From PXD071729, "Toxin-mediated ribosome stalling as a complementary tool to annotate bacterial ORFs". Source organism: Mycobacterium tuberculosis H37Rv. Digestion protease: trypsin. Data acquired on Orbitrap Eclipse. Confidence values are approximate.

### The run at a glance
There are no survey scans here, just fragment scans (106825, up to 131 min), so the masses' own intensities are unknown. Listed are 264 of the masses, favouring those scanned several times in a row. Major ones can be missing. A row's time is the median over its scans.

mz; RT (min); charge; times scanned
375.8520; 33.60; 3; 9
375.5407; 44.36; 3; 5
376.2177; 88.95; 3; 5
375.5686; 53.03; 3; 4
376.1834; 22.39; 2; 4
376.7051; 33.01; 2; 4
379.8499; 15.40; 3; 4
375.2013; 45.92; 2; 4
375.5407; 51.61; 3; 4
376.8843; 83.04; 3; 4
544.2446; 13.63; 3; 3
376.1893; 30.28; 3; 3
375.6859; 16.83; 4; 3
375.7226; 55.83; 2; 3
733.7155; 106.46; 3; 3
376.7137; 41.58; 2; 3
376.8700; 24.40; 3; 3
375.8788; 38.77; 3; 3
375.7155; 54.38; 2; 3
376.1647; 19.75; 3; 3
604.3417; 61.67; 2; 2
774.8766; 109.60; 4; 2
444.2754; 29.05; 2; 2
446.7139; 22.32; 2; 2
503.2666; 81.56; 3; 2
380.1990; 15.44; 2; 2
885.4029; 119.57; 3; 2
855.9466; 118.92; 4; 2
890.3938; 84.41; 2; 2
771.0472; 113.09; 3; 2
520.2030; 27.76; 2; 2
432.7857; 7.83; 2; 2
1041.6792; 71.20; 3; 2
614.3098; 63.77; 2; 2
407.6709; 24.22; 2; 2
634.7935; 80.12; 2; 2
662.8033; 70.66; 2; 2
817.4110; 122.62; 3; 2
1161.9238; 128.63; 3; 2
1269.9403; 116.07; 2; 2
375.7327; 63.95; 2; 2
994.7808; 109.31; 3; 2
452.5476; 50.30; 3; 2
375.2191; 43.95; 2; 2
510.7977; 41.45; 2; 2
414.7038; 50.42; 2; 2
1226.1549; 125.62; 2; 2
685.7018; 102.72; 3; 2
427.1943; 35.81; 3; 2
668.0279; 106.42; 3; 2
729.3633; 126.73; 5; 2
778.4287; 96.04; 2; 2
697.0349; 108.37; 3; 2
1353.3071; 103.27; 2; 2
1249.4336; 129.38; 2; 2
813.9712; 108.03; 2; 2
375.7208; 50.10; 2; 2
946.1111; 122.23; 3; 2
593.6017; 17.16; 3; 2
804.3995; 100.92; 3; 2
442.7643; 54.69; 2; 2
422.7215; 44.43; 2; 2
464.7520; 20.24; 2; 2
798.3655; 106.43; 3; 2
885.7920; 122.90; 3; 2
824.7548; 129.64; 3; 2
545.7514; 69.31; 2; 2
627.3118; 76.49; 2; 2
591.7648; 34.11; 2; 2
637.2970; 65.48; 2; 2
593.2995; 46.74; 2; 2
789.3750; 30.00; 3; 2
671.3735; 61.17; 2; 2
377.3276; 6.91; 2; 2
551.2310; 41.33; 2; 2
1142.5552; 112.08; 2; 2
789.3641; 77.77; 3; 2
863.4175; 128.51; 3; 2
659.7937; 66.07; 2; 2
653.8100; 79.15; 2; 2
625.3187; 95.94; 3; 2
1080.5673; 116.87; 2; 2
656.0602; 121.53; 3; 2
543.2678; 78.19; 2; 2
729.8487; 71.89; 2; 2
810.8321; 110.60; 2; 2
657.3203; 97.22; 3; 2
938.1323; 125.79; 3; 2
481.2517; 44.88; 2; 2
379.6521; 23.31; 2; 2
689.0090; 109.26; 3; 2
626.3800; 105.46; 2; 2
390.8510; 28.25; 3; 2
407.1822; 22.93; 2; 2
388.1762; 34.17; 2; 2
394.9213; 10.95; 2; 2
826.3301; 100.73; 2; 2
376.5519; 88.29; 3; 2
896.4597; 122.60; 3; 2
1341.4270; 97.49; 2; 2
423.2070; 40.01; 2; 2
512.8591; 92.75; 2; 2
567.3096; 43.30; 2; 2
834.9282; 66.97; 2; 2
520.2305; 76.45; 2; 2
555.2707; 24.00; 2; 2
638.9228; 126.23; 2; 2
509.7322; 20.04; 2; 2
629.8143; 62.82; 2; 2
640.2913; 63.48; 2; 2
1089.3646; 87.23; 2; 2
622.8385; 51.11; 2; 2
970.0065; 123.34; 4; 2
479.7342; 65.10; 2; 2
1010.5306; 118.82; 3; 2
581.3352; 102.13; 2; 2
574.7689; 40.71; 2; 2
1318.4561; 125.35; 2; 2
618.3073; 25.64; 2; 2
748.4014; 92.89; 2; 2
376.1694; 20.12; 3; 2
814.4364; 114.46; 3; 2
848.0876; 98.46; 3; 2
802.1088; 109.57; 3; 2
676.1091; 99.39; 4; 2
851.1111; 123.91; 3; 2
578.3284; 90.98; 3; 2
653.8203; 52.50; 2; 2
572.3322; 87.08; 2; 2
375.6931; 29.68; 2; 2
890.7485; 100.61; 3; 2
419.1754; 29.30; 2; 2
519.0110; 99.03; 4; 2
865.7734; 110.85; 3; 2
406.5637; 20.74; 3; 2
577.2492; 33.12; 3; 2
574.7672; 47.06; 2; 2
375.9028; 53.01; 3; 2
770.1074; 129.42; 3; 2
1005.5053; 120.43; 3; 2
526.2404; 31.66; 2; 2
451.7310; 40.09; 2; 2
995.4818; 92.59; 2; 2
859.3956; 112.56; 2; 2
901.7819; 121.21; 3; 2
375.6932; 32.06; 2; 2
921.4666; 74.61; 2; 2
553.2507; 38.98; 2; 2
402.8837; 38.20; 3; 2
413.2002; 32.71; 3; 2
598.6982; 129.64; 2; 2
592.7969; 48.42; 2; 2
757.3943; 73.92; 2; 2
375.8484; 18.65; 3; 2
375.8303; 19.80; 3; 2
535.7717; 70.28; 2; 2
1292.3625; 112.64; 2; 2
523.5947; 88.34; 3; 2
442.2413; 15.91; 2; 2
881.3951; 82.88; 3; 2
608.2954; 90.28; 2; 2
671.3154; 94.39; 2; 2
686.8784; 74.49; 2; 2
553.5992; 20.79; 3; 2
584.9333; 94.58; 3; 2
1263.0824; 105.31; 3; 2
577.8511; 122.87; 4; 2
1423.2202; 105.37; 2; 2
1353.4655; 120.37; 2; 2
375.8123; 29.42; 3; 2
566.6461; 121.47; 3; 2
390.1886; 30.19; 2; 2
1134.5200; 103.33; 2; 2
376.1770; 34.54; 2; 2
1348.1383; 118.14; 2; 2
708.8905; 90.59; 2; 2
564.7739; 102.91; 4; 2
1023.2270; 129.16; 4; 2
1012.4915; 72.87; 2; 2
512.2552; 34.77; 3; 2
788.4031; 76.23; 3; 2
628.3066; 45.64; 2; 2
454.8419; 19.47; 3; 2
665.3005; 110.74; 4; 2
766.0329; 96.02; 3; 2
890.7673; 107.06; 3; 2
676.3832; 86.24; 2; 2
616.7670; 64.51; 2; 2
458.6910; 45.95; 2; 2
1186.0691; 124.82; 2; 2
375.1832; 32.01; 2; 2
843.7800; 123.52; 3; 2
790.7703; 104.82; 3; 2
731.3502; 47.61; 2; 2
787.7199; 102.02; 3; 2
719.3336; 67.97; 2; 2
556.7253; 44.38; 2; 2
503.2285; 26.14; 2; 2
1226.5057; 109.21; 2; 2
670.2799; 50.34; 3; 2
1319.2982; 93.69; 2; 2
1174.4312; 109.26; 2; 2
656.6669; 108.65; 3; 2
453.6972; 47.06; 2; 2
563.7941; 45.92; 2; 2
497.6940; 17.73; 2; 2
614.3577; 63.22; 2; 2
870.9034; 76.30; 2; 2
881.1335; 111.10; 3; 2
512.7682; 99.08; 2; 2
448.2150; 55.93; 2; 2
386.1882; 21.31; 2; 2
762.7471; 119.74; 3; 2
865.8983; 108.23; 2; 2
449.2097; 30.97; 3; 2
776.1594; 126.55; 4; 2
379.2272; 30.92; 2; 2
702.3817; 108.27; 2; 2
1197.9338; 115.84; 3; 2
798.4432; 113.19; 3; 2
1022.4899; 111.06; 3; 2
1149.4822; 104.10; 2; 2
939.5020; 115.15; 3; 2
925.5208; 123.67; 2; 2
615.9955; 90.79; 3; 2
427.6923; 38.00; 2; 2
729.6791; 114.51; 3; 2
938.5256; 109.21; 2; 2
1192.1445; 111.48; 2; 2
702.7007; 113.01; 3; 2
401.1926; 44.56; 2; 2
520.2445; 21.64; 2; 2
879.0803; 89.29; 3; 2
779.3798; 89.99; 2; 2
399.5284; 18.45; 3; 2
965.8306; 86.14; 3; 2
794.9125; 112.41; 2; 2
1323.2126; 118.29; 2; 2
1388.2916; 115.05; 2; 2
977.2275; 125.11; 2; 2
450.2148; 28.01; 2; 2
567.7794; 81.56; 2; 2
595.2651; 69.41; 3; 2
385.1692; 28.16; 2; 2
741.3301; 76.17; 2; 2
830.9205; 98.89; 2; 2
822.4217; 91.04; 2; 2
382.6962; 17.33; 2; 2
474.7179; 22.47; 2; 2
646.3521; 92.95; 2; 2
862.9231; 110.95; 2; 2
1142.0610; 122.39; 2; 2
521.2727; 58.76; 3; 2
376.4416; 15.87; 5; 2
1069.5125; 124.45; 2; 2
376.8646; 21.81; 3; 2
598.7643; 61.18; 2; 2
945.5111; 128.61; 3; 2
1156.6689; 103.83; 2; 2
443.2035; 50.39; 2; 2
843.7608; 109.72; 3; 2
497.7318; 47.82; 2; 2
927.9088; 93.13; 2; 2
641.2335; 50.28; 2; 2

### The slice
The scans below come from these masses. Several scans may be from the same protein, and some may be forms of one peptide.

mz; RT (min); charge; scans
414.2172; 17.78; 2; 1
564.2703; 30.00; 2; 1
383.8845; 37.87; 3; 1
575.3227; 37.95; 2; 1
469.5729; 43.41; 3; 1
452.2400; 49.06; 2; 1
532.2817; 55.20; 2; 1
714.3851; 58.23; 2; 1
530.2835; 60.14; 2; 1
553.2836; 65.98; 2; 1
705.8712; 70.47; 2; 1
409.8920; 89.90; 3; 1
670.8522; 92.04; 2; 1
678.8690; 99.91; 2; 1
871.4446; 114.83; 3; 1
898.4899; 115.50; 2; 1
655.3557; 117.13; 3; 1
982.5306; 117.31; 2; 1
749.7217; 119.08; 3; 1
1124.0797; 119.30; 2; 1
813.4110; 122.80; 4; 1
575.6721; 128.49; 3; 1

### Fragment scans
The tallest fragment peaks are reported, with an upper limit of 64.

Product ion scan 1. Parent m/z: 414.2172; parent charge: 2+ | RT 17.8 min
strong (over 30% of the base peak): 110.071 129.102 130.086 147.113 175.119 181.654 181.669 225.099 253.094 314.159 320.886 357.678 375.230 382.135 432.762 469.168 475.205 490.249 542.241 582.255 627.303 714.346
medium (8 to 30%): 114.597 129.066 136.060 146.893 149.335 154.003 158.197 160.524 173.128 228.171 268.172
Ranked matches:
* LSHDEVK, 99%
Fragment matches: {"110.071": "Imm-H", "129.102": "y(1)-H2O", "130.086": "y(1)-NH3", "147.113": "y(1)", "173.128": "a(2)", "225.099": "int(SH)", "228.171": "y(2)-H2O", "253.094": "int(HD)", "314.159": "y(5)²⁺", "357.678": "y(6)²⁺", "375.230": "y(3)", "382.135": "int(HDE)", "469.168": "int(SHDE)", "490.249": "y(4)", "582.255": "b(5)", "627.303": "y(5)", "714.346": "y(6)"}

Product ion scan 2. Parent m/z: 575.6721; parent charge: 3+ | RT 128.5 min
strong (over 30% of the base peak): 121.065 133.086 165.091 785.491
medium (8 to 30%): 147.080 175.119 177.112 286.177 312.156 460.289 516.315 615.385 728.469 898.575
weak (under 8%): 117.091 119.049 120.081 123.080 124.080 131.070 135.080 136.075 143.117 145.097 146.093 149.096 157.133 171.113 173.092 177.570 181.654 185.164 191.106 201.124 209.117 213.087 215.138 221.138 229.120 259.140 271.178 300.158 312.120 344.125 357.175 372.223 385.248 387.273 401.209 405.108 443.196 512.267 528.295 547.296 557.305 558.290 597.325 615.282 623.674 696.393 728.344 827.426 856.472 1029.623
Ranked matches:
* TAIVPDVMLGIVEVLR, 99%
Fragment matches: {"145.097": "a(2)", "173.092": "b(2)", "175.119": "y(1)", "271.178": "y(2)-NH3", "286.177": "b(3)", "312.156": "int(VPD)", "385.248": "b(4)", "387.273": "y(3)", "443.196": "int(PDVM)", "516.315": "y(4)", "597.325": "b(6)", "615.385": "y(5)", "696.393": "b(7)", "728.469": "y(6)", "785.491": "y(7)", "898.575": "y(8)", "1029.623": "y(9)"}

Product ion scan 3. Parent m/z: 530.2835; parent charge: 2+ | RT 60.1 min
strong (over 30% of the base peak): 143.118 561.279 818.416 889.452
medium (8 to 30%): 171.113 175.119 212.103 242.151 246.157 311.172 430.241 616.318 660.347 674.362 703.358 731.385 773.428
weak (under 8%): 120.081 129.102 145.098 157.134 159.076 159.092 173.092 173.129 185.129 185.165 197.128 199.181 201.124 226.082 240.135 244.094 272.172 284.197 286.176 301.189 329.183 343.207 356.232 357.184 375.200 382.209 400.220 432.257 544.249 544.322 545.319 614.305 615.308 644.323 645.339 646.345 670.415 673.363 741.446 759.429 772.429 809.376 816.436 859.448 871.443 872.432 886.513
Ranked matches:
* AVASAVWEAR, 99%
Fragment matches: {"143.118": "a(2)", "159.076": "int(AS)", "159.092": "Imm-W", "171.113": "b(2)", "175.119": "y(1)", "242.151": "b(3)", "246.157": "y(2)", "301.189": "a(4)", "311.172": "b(4)-H2O", "329.183": "b(4)", "375.200": "y(3)", "382.209": "b(5)-H2O", "400.220": "b(5)", "544.249": "y(4)-NH3", "561.279": "y(4)", "660.347": "y(5)", "731.385": "y(6)", "818.416": "y(7)", "871.443": "y(8)-H2O", "872.432": "y(8)-NH3", "889.452": "y(8)"}
Probable co-eluting peptide: ENLSWSAPR (2+, m/z 530.27): b(2) 244.094, y(2) 272.172, y(3) 343.207, y(4) 430.241, y(5) 616.318, y(6) 703.358, y(7) 816.436

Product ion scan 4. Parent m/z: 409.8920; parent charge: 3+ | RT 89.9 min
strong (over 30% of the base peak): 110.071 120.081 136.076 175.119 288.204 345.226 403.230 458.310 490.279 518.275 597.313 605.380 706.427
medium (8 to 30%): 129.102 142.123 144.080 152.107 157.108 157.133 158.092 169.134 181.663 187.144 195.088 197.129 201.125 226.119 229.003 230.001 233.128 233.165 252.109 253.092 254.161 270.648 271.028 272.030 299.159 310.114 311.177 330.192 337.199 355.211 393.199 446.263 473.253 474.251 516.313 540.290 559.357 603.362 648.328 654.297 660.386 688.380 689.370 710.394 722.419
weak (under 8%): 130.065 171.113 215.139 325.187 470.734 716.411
Ranked matches:
* RPTYIGHDLR, 99%
Fragment matches: {"110.071": "Imm-H", "136.076": "Imm-Y", "157.108": "y(1)-H2O", "158.092": "y(1)-NH3", "171.113": "int(IG)", "175.119": "y(1)", "195.088": "int(GH)", "253.092": "int(HD)", "254.161": "b(2)", "270.648": "y(4)²⁺", "288.204": "y(2)", "299.159": "y(5)²⁺", "310.114": "int(GHD)", "337.199": "b(3)-H2O", "355.211": "b(3)", "403.230": "y(3)", "470.734": "b(8)²⁺", "490.279": "a(4)", "518.275": "b(4)", "540.290": "y(4)", "597.313": "y(5)", "660.386": "a(6)", "688.380": "b(6)", "710.394": "y(6)"}
Probable co-eluting peptide: LTFLAVR (2+, m/z 410.26): b(2) 215.139, y(3) 345.226, y(4) 458.310, y(5) 605.380, y(6) 706.427

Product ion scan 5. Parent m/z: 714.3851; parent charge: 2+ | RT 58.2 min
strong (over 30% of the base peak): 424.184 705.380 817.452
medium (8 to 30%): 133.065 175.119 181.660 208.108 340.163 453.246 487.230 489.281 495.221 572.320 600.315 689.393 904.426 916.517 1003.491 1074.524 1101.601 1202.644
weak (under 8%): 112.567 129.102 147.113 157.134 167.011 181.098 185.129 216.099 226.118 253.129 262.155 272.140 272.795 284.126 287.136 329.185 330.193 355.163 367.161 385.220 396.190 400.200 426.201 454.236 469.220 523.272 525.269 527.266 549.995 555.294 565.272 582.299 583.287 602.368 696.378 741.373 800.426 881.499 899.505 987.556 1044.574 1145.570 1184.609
Ranked matches:
* QPTGGAVQSLSQVR, 99%
Fragment matches: {"175.119": "y(1)", "208.108": "b(2)-H2O", "216.099": "int(QS)", "226.118": "b(2)", "287.136": "int(TGGA)", "367.161": "b(4)-NH3", "385.220": "y(3)-NH3", "424.184": "b(5)-NH3", "489.281": "y(4)", "495.221": "b(6)-NH3", "602.368": "y(5)", "689.393": "y(6)", "705.380": "precursor-H2O²⁺", "800.426": "y(7)-NH3", "817.452": "y(7)", "916.517": "y(8)", "987.556": "y(9)", "1044.574": "y(10)", "1101.601": "y(11)", "1202.644": "y(12)"}

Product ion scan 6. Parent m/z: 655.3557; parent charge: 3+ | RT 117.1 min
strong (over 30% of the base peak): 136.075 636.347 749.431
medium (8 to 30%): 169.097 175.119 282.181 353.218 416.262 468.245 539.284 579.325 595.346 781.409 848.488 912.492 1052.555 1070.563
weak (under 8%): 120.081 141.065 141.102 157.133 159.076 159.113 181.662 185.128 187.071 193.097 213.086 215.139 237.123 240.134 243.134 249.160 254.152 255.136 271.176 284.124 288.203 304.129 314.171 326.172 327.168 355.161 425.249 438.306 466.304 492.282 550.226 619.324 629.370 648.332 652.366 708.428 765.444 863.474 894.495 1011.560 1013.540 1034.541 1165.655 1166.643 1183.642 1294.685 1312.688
Ranked matches:
* ADPALALELGTYLGYGALR, 99%
Fragment matches: {"136.075": "Imm-Y", "141.102": "int(PA-CO)", "157.133": "int(AL-CO)", "159.076": "a(2)", "169.097": "int(PA)", "175.119": "y(1)", "185.128": "int(AL)", "187.071": "b(2)", "213.086": "int(DP)", "215.139": "int(LE-CO)", "243.134": "int(LE)", "271.176": "y(2)-NH3", "282.181": "int(PAL)", "284.124": "b(3)", "288.203": "y(2)", "314.171": "int(ALE)", "327.168": "a(4)", "353.218": "int(PALA)", "355.161": "b(4)", "416.262": "y(4)", "466.304": "int(PALAL)", "468.245": "b(5)", "539.284": "b(6)", "579.325": "y(5)", "595.346": "int(PALALE)", "619.324": "y(6)-NH3", "636.347": "y(6)", "648.332": "y(12)-NH3²⁺", "652.366": "b(7)", "749.431": "y(7)", "781.409": "b(8)", "894.495": "b(9)", "912.492": "y(8)", "1013.540": "y(9)", "1052.555": "b(11)", "1070.563": "y(10)", "1183.642": "y(11)", "1294.685": "y(12)-H2O", "1312.688": "y(12)"}

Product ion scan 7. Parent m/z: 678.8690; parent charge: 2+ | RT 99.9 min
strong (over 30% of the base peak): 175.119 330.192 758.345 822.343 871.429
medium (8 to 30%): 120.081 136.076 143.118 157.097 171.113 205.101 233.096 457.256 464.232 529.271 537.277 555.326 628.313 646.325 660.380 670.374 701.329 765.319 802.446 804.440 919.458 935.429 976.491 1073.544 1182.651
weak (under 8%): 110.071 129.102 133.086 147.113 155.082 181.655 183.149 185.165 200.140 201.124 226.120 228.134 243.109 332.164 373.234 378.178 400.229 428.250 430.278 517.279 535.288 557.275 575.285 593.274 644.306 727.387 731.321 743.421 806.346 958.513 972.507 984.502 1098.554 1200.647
Ranked matches:
* GLLPGN[Deamidated]GSMVAALR, 99%
Fragment matches: {"143.118": "a(2)", "171.113": "b(2)", "175.119": "y(1)", "430.278": "y(4)", "535.288": "b(6)-H2O", "537.277": "y(11)²⁺", "660.380": "y(6)", "804.440": "y(8)", "919.458": "y(9)", "976.491": "y(10)", "1073.544": "y(11)"}

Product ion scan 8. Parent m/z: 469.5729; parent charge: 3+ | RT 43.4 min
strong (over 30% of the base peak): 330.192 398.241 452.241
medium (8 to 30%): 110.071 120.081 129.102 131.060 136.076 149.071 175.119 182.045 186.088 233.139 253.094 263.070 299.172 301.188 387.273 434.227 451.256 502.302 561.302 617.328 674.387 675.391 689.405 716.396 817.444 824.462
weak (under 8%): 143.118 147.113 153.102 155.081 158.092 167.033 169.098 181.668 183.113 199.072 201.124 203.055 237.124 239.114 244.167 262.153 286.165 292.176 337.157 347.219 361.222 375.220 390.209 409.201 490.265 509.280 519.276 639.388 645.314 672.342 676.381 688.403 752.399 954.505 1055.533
Ranked matches:
* VDHTHTVDDLVR, 99%
Fragment matches: {"110.071": "Imm-H", "158.092": "y(1)-NH3", "175.119": "y(1)", "337.157": "b(6)-H2O²⁺", "387.273": "y(3)", "502.302": "y(4)", "519.276": "y(9)-H2O²⁺", "617.328": "y(5)", "645.314": "y(11)-H2O²⁺", "716.396": "y(6)", "817.444": "y(7)", "954.505": "y(8)"}
Probable co-eluting peptide: DM[Oxidation]LAEVSR (2+, m/z 468.73): y(2) 262.153, b(2) 263.070, y(3) 361.222, y(4) 490.265, y(5) 561.302, y(6) 674.387

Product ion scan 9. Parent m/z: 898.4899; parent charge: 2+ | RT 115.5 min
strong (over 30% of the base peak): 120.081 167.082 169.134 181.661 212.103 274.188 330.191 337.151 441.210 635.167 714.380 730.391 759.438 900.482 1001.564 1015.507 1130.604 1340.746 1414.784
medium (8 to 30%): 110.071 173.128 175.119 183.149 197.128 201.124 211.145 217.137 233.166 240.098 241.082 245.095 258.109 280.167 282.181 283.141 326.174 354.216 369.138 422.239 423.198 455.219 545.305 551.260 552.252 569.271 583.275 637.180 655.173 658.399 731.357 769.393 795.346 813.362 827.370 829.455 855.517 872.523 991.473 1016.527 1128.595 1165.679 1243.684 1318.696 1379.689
Ranked matches:
* MIPNPLEELTLEQLR, 99%
Fragment matches: {"175.119": "y(1)", "217.137": "a(2)", "545.305": "y(4)", "759.438": "y(6)", "872.523": "y(7)", "1001.564": "y(8)", "1130.604": "y(9)", "1243.684": "y(10)", "1340.746": "y(11)"}
Probable co-eluting peptide: QPQSQPM[Oxidation]PVEEQVVSIFLGTGGHLDSVPVEDVR (4+, m/z 898.45): y(2) 274.188, b(4) 441.210, b(5) 569.271, y(6) 714.380, b(7) 813.362, y(8) 900.482, y(9) 1015.507, y(10) 1128.595, y(13) 1379.689

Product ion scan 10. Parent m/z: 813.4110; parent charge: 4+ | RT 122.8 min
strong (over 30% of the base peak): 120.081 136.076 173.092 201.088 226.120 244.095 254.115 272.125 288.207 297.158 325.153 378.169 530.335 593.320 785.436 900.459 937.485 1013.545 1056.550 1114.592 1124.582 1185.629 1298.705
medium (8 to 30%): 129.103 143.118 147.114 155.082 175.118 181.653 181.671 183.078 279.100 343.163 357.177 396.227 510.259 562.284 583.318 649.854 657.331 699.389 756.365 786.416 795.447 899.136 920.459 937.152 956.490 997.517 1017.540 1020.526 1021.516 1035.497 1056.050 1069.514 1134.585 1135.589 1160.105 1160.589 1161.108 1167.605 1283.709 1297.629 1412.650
Ranked matches:
* EAAAVDYVLAHAGAGNIDDVLATIDKFAYEK, 99%
Fragment matches: {"120.081": "Imm-F", "129.103": "y(1)-H2O", "136.076": "Imm-Y", "147.114": "y(1)", "173.092": "a(2)", "183.078": "b(2)-H2O", "201.088": "b(2)", "254.115": "b(3)-H2O", "272.125": "b(3)", "279.100": "int(DY)", "325.153": "b(4)-H2O", "343.163": "b(4)", "378.169": "int(VDY)", "510.259": "y(4)", "593.320": "y(10)²⁺", "649.854": "y(11)²⁺", "657.331": "y(5)", "699.389": "y(12)²⁺", "785.436": "y(6)", "900.459": "y(7)", "937.152": "y(26)³⁺", "937.485": "y(26)³⁺+i", "956.490": "y(17)²⁺", "1013.545": "y(8)", "1017.540": "y(29)³⁺", "1020.526": "y(19)²⁺", "1035.497": "b(30)³⁺", "1056.050": "y(20)²⁺", "1056.550": "y(20)²⁺+i", "1114.592": "y(9)", "1124.582": "y(21)²⁺", "1160.105": "y(22)²⁺", "1167.605": "y(10)-H2O", "1185.629": "y(10)", "1298.705": "y(11)"}

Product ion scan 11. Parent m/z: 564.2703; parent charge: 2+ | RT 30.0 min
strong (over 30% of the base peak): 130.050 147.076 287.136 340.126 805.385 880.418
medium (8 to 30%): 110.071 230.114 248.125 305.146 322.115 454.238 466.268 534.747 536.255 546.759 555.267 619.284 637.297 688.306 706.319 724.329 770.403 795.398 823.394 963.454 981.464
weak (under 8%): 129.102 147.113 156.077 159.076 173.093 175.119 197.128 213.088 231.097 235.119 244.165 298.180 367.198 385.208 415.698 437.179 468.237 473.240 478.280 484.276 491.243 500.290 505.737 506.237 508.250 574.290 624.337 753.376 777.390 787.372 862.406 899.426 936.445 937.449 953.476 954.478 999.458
Ranked matches:
* SDHPVTSVGTQ, 99%
Fragment matches: {"110.071": "Imm-H", "130.050": "y(1)-NH3", "147.076": "y(1)", "159.076": "int(GT)", "197.128": "int(PV)", "230.114": "y(2)-H2O", "231.097": "y(2)-NH3", "235.119": "int(HP)", "248.125": "y(2)", "287.136": "y(3)-H2O", "305.146": "y(3)", "322.115": "b(3)-H2O", "340.126": "b(3)", "385.208": "int(PVTS)", "437.179": "b(4)", "454.238": "y(9)-H2O²⁺", "473.240": "y(5)-H2O", "484.276": "int(PVTSV)", "491.243": "y(5)", "555.267": "precursor-H2O²⁺", "574.290": "y(6)-H2O", "619.284": "b(6)-H2O", "637.297": "b(6)", "706.319": "b(7)-H2O", "724.329": "b(7)", "770.403": "y(8)-H2O", "795.398": "a(8)", "805.385": "b(8)-H2O", "823.394": "b(8)", "862.406": "b(9)-H2O", "880.418": "b(9)", "953.476": "a(10)", "963.454": "b(10)-H2O", "981.464": "b(10)"}

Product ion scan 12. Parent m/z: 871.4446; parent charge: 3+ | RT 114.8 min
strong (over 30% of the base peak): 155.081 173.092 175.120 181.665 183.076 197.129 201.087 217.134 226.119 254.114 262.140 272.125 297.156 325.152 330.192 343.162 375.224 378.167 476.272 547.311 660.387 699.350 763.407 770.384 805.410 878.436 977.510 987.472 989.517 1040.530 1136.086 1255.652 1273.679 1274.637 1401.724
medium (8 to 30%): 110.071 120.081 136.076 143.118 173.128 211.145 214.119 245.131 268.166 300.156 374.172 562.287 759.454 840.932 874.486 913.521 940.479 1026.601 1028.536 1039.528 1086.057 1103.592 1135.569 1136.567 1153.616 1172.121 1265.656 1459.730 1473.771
Against scan 10, the neutral mass is about 638.30 Da lighter. Recurring here: that scan's b(2), b(3) and b(4). Shifted by that mass: scan 10's y(11) to 660.387 (y(6) here).
Ranked matches:
* EAAAVDYVLAHAGAGNIDDVLATIDK, 99%
Fragment matches: {"110.071": "Imm-H", "136.076": "Imm-Y", "173.092": "a(2)", "183.076": "b(2)-H2O", "201.087": "b(2)", "214.119": "int(AAA)", "254.114": "b(3)-H2O", "262.140": "y(2)", "272.125": "b(3)", "325.152": "b(4)-H2O", "343.162": "b(4)", "375.224": "y(3)", "378.167": "int(VDY)", "476.272": "y(4)", "547.311": "y(5)", "660.387": "y(6)", "759.454": "y(7)", "805.410": "y(16)²⁺", "840.932": "y(17)²⁺", "874.486": "y(8)", "989.517": "y(9)", "1028.536": "y(20)²⁺", "1086.057": "y(21)²⁺", "1255.652": "y(12)-H2O", "1273.679": "y(12)", "1401.724": "y(14)"}

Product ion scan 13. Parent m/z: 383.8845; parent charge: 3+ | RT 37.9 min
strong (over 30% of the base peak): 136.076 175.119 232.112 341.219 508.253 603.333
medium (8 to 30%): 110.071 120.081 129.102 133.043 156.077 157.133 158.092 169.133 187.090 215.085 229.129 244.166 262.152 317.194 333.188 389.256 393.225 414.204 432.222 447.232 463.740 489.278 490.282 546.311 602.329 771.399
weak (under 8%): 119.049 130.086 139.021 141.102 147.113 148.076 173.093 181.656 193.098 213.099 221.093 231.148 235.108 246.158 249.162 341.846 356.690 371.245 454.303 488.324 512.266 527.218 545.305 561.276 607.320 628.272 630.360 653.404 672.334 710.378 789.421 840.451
Ranked matches:
* KLFVTNNASR, 99%
Fragment matches: {"120.081": "Imm-F", "158.092": "y(1)-NH3", "175.119": "y(1)", "262.152": "y(2)", "333.188": "y(3)", "371.245": "b(3)-H2O", "389.256": "b(3)", "447.232": "y(4)", "488.324": "b(4)", "561.276": "y(5)"}

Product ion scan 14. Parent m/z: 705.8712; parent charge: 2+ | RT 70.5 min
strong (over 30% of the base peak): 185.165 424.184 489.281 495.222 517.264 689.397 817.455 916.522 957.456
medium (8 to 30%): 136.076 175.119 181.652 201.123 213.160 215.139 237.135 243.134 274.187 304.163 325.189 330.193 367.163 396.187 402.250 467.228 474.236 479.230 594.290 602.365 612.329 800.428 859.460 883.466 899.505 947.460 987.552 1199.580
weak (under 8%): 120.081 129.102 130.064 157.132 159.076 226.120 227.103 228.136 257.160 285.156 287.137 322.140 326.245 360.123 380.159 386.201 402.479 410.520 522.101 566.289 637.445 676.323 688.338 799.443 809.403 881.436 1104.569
Compared with scan 5, this peptide measures about 17.03 Da lighter. The peaks in common include that scan's y(1), y(4), y(5), y(6), y(7) and y(8).
Ranked matches:
* [Gln->pyro-Glu]-QPTGGAVQSLSQVR, 99%
Fragment matches: {"159.076": "int(TG)", "175.119": "y(1)", "201.123": "int(SL)", "228.136": "int(VQ)", "257.160": "y(2)-NH3", "274.187": "y(2)", "285.156": "int(GGAV)", "287.137": "int(TGGA)", "367.163": "b(4)", "396.187": "a(5)", "402.250": "y(3)", "424.184": "b(5)", "467.228": "a(6)", "489.281": "y(4)", "495.222": "b(6)", "594.290": "b(7)", "602.365": "y(5)", "689.397": "y(6)", "799.443": "y(7)-H2O", "800.428": "y(7)-NH3", "817.455": "y(7)", "899.505": "y(8)-NH3", "916.522": "y(8)"}
Probable co-eluting peptide: IVLEPDDIPESGK (2+, m/z 706.37): b(2) 213.160, b(3) 326.245, y(5) 517.264, y(9) 957.456, y(11) 1199.580

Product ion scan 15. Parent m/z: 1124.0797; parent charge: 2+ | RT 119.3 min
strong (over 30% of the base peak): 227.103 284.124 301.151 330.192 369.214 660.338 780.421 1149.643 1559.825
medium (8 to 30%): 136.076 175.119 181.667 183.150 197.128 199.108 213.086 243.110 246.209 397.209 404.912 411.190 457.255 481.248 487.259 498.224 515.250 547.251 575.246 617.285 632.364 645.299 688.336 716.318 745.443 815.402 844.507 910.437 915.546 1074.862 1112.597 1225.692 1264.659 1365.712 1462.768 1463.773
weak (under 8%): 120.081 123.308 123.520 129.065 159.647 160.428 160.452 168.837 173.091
Ranked matches:
* AGYPEGIPPTDSFAVLALLC[Carbamidomethyl]R, 99%
Fragment matches: {"120.081": "Imm-F", "129.065": "b(2)", "136.076": "Imm-Y", "175.119": "y(1)", "284.124": "int(PEG)", "397.209": "int(PEGI)", "411.190": "int(PPTD)", "547.251": "a(6)", "575.246": "b(6)", "632.364": "y(5)", "660.338": "a(7)", "688.336": "b(7)", "745.443": "y(6)", "780.421": "y(14)²⁺", "844.507": "y(7)", "915.546": "y(8)", "1149.643": "y(10)", "1264.659": "y(11)", "1365.712": "y(12)", "1462.768": "y(13)", "1463.773": "y(13)+i", "1559.825": "y(14)"}

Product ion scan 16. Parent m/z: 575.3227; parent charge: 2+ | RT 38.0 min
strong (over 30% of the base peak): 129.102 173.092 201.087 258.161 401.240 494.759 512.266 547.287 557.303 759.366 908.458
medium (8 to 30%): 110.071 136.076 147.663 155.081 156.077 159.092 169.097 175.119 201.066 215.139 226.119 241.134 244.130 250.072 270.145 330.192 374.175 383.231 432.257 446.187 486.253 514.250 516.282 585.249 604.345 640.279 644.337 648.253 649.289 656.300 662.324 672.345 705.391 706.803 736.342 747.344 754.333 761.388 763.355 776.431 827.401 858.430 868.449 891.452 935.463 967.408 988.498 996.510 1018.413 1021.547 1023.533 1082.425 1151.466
Ranked matches:
* KLFVTNNASR, 90%
Fragment matches: {"175.119": "y(1)", "662.324": "y(6)", "761.388": "y(7)", "908.458": "y(8)", "1021.547": "y(9)"}
Probable co-eluting peptide: YPDATTGTAVR (2+, m/z 576.29): y(6) 604.345, y(7) 705.391, y(8) 776.431, y(9) 891.452

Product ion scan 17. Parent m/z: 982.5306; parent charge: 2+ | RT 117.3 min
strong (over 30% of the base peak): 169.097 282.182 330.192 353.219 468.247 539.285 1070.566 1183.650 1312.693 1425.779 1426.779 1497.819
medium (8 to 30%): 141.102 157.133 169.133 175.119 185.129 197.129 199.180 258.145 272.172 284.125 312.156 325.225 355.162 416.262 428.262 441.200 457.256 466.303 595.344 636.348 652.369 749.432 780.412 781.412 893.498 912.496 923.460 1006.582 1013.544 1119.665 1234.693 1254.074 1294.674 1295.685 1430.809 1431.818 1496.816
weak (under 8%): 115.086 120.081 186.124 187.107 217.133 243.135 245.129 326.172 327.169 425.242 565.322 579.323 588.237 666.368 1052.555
Same neutral mass as scan 6, at another charge and at about the same time. The peaks in common include that scan's y(5), y(6), y(7), y(8), y(9), y(10), y(11) and y(12).
Ranked matches:
* ADPALALELGTYLGYGALR, 99%
Fragment matches: {"141.102": "int(PA-CO)", "157.133": "int(AL-CO)", "169.097": "int(PA)", "175.119": "y(1)", "185.129": "int(AL)", "243.135": "int(LE)", "282.182": "int(PAL)", "284.125": "b(3)", "327.169": "a(4)", "353.219": "int(PALA)", "355.162": "b(4)", "416.262": "y(4)", "466.303": "int(PALAL)", "468.247": "b(5)", "539.285": "b(6)", "579.323": "y(5)", "595.344": "int(PALALE)", "636.348": "y(6)", "652.369": "b(7)", "749.432": "y(7)", "781.412": "b(8)", "912.496": "y(8)", "1013.544": "y(9)", "1070.566": "y(10)", "1183.650": "y(11)", "1294.674": "y(12)-H2O", "1295.685": "y(12)-H2O+i", "1312.693": "y(12)", "1425.779": "y(13)", "1426.779": "y(13)+i", "1496.816": "y(14)", "1497.819": "y(14)+i"}
Probable co-eluting peptide: ILPVEDM[Oxidation]PFLADGTPVDIILNTHGVPR (3+, m/z 982.52): y(2) 272.172, y(4) 428.262, y(5) 565.322, y(6) 666.368, y(7) 780.412, y(8) 893.498, y(9) 1006.582, y(10) 1119.665, y(11) 1234.693, y(13) 1430.809

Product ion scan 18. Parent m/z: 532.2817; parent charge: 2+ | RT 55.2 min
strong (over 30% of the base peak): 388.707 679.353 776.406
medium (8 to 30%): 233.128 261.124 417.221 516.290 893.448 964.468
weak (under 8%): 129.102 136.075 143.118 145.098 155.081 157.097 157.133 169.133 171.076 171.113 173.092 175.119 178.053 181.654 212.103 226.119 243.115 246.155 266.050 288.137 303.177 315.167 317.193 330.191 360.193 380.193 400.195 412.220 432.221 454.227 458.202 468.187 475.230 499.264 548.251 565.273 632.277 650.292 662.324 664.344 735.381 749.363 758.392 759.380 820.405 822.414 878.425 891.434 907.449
Ranked matches:
* AVASAVW[Trp->Kynurenin]EAR, 40%
Fragment matches: {"143.118": "a(2)", "171.113": "b(2)", "175.119": "y(1)", "246.155": "y(2)", "548.251": "y(4)-NH3", "565.273": "y(4)", "664.344": "y(5)", "735.381": "y(6)", "822.414": "y(7)", "893.448": "y(8)"}

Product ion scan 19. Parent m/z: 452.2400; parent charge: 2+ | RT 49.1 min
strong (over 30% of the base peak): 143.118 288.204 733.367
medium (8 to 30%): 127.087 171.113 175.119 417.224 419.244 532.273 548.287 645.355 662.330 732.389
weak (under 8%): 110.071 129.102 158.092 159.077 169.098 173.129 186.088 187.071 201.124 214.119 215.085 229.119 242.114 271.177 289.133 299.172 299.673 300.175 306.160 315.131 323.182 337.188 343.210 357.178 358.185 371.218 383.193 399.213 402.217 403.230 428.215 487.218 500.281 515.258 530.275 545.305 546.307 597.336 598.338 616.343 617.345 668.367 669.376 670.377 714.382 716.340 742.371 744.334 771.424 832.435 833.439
Ranked matches:
* AVANELMR, 99%
Fragment matches: {"143.118": "a(2)", "158.092": "y(1)-NH3", "171.113": "b(2)", "175.119": "y(1)", "186.088": "int(AN)", "289.133": "y(2)-NH3", "306.160": "y(2)", "315.131": "int(ANE)", "357.178": "int(NEL)", "358.185": "y(6)-H2O²⁺", "402.217": "y(3)-NH3", "419.244": "y(3)", "428.215": "int(ANEL)", "530.275": "y(4)-H2O", "548.287": "y(4)", "662.330": "y(5)", "716.340": "y(6)-NH3", "733.367": "y(6)", "832.435": "y(7)"}

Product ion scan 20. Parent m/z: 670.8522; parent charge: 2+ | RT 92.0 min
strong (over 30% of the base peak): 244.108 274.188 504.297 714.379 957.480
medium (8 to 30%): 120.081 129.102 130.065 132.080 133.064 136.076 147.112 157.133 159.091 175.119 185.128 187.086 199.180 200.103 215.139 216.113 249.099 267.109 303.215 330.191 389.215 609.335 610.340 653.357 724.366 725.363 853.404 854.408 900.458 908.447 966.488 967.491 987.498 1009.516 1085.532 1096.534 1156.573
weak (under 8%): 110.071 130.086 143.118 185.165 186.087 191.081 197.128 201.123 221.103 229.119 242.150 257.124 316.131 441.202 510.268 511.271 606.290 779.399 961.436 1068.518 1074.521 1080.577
Ranked matches:
* LAAQGWPLDDVR, 99%
Fragment matches: {"157.133": "a(2)", "159.091": "Imm-W", "175.119": "y(1)", "185.128": "b(2)", "257.124": "int(AQG)", "274.188": "y(2)", "389.215": "y(3)", "714.379": "y(6)", "900.458": "y(7)", "957.480": "y(8)", "1068.518": "y(9)-NH3", "1085.532": "y(9)", "1156.573": "y(10)"}
Probable co-eluting peptide: GWEIEDVTAYR (2+, m/z 669.82): b(2) 244.108, y(4) 510.268, y(5) 609.335, y(6) 724.366, y(7) 853.404, y(8) 966.488

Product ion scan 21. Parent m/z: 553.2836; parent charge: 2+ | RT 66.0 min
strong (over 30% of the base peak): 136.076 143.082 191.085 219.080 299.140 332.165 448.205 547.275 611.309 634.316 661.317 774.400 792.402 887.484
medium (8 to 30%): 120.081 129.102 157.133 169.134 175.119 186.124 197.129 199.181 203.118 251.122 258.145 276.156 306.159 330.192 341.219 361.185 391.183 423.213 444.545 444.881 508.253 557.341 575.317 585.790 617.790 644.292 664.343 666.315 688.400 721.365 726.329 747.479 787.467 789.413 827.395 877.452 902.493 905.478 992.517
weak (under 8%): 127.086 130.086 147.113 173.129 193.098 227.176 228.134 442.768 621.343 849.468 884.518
Ranked matches:
* SMLINVGDEK, 99%
Fragment matches: {"129.102": "y(1)-H2O", "130.086": "y(1)-NH3", "147.113": "y(1)", "191.085": "a(2)", "199.181": "int(LI-CO)", "219.080": "b(2)", "227.176": "int(LI)", "228.134": "int(IN)", "258.145": "y(2)-H2O", "276.156": "y(2)", "332.165": "b(3)", "341.219": "int(LIN)", "391.183": "y(3)", "448.205": "y(4)", "547.275": "y(5)", "644.292": "y(6)-NH3", "661.317": "y(6)", "774.400": "y(7)", "887.484": "y(8)"}

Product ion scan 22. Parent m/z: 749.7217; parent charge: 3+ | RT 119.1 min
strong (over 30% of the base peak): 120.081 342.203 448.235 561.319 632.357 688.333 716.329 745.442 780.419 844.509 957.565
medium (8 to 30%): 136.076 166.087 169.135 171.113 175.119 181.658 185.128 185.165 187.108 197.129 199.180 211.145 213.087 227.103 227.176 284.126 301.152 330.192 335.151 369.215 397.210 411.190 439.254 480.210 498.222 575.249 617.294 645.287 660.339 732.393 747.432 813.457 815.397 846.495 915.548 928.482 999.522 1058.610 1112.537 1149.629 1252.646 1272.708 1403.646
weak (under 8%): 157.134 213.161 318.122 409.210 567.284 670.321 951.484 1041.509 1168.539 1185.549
Same neutral mass as scan 15, in a different charge state and at about the same time. Recurring here: scan 15's b(6), b(7), y(1), y(5), y(6), y(7), y(8) and y(14)²⁺.
Ranked matches:
* AGYPEGIPPTDSFAVLALLC[Carbamidomethyl]R, 99%
Fragment matches: {"120.081": "Imm-F", "136.076": "Imm-Y", "157.134": "int(LA-CO)", "171.113": "int(GI)", "175.119": "y(1)", "185.128": "int(LA)", "185.165": "int(VL-CO)", "199.180": "int(LL-CO)", "211.145": "int(IP)", "213.161": "int(VL)", "227.103": "int(PE)", "227.176": "int(LL)", "284.126": "int(PEG)", "318.122": "y(2)-NH3", "335.151": "y(2)", "397.210": "int(PEGI)", "411.190": "int(PPTD)", "448.235": "y(3)", "498.222": "int(PPTDS)", "561.319": "y(4)", "575.249": "b(6)", "632.357": "y(5)", "645.287": "int(PPTDSF)", "660.339": "a(7)", "670.321": "b(7)-H2O", "688.333": "b(7)", "745.442": "y(6)", "780.419": "y(14)²⁺", "844.509": "y(7)", "915.548": "y(8)", "1185.549": "b(12)", "1403.646": "b(14)"}

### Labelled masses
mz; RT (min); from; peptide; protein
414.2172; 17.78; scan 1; LSHDEVK; Conserved protein (O06409)
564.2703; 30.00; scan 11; SDHPVTSVGTQ; Rv1692
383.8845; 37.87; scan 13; KLFVTNNASR; Rv1692
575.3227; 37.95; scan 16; KLFVTNNASR; Rv1692
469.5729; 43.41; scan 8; VDHTHTVDDLVR; purU
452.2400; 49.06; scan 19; AVANELMR; Conserved protein (O06409)
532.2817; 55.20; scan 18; AVASAVW[Trp->Kynurenin]EAR (only a guess); Rv1692, if the peptide is right
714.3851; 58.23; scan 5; QPTGGAVQSLSQVR; Rv1692
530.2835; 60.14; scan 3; AVASAVWEAR; Rv1692
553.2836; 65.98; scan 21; SMLINVGDEK; Rv1703c
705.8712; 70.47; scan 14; [Gln->pyro-Glu]-QPTGGAVQSLSQVR; Rv1692
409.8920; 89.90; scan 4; RPTYIGHDLR; Rv1692
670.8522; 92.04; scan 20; LAAQGWPLDDVR; Conserved protein (O06409)
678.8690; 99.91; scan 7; GLLPGN[Deamidated]GSMVAALR; Rv1692
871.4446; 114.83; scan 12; EAAAVDYVLAHAGAGNIDDVLATIDK; Rv1703c
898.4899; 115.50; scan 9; MIPNPLEELTLEQLR; Rv2294
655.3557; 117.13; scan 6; ADPALALELGTYLGYGALR; Rv1703c
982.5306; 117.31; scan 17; ADPALALELGTYLGYGALR; Rv1703c
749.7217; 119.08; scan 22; AGYPEGIPPTDSFAVLALLC[Carbamidomethyl]R; Conserved protein (O06409)
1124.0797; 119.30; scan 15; AGYPEGIPPTDSFAVLALLC[Carbamidomethyl]R; Conserved protein (O06409)
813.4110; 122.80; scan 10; EAAAVDYVLAHAGAGNIDDVLATIDKFAYEK; Rv1703c
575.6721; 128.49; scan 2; TAIVPDVMLGIVEVLR; Rv2294

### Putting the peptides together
- Scans 1, 15, 19, 20 and 22: 4 peptides of Conserved protein (Rv0543c, O06409). These scans cover residues 14-34, 36-50 and 83-94 of its 100 residues.
- Scans 2 and 9: 2 peptides of Putative cystathionine beta-lyase (Rv2294, P9WQ83). These scans cover residues 1-15 and 89-104 of its 407 residues.
- Scans 3, 4, 5, 7, 11, 13, 14 and 16: 6 peptides of D-glycerol 3-phosphate phosphatase (Rv1692, O33194). These scans cover residues 24-37, 40-49, 161-174, 246-255, 304-313 and 343-353 of its 353 residues. Scan 18 may belong here too.
- Scans 6, 10, 12, 17 and 21: 4 peptides of Probable O-methyltransferase Rv1703c (Rv1703c, L0TAD5). These scans cover residues 19-59 and 70-88 of its 233 residues.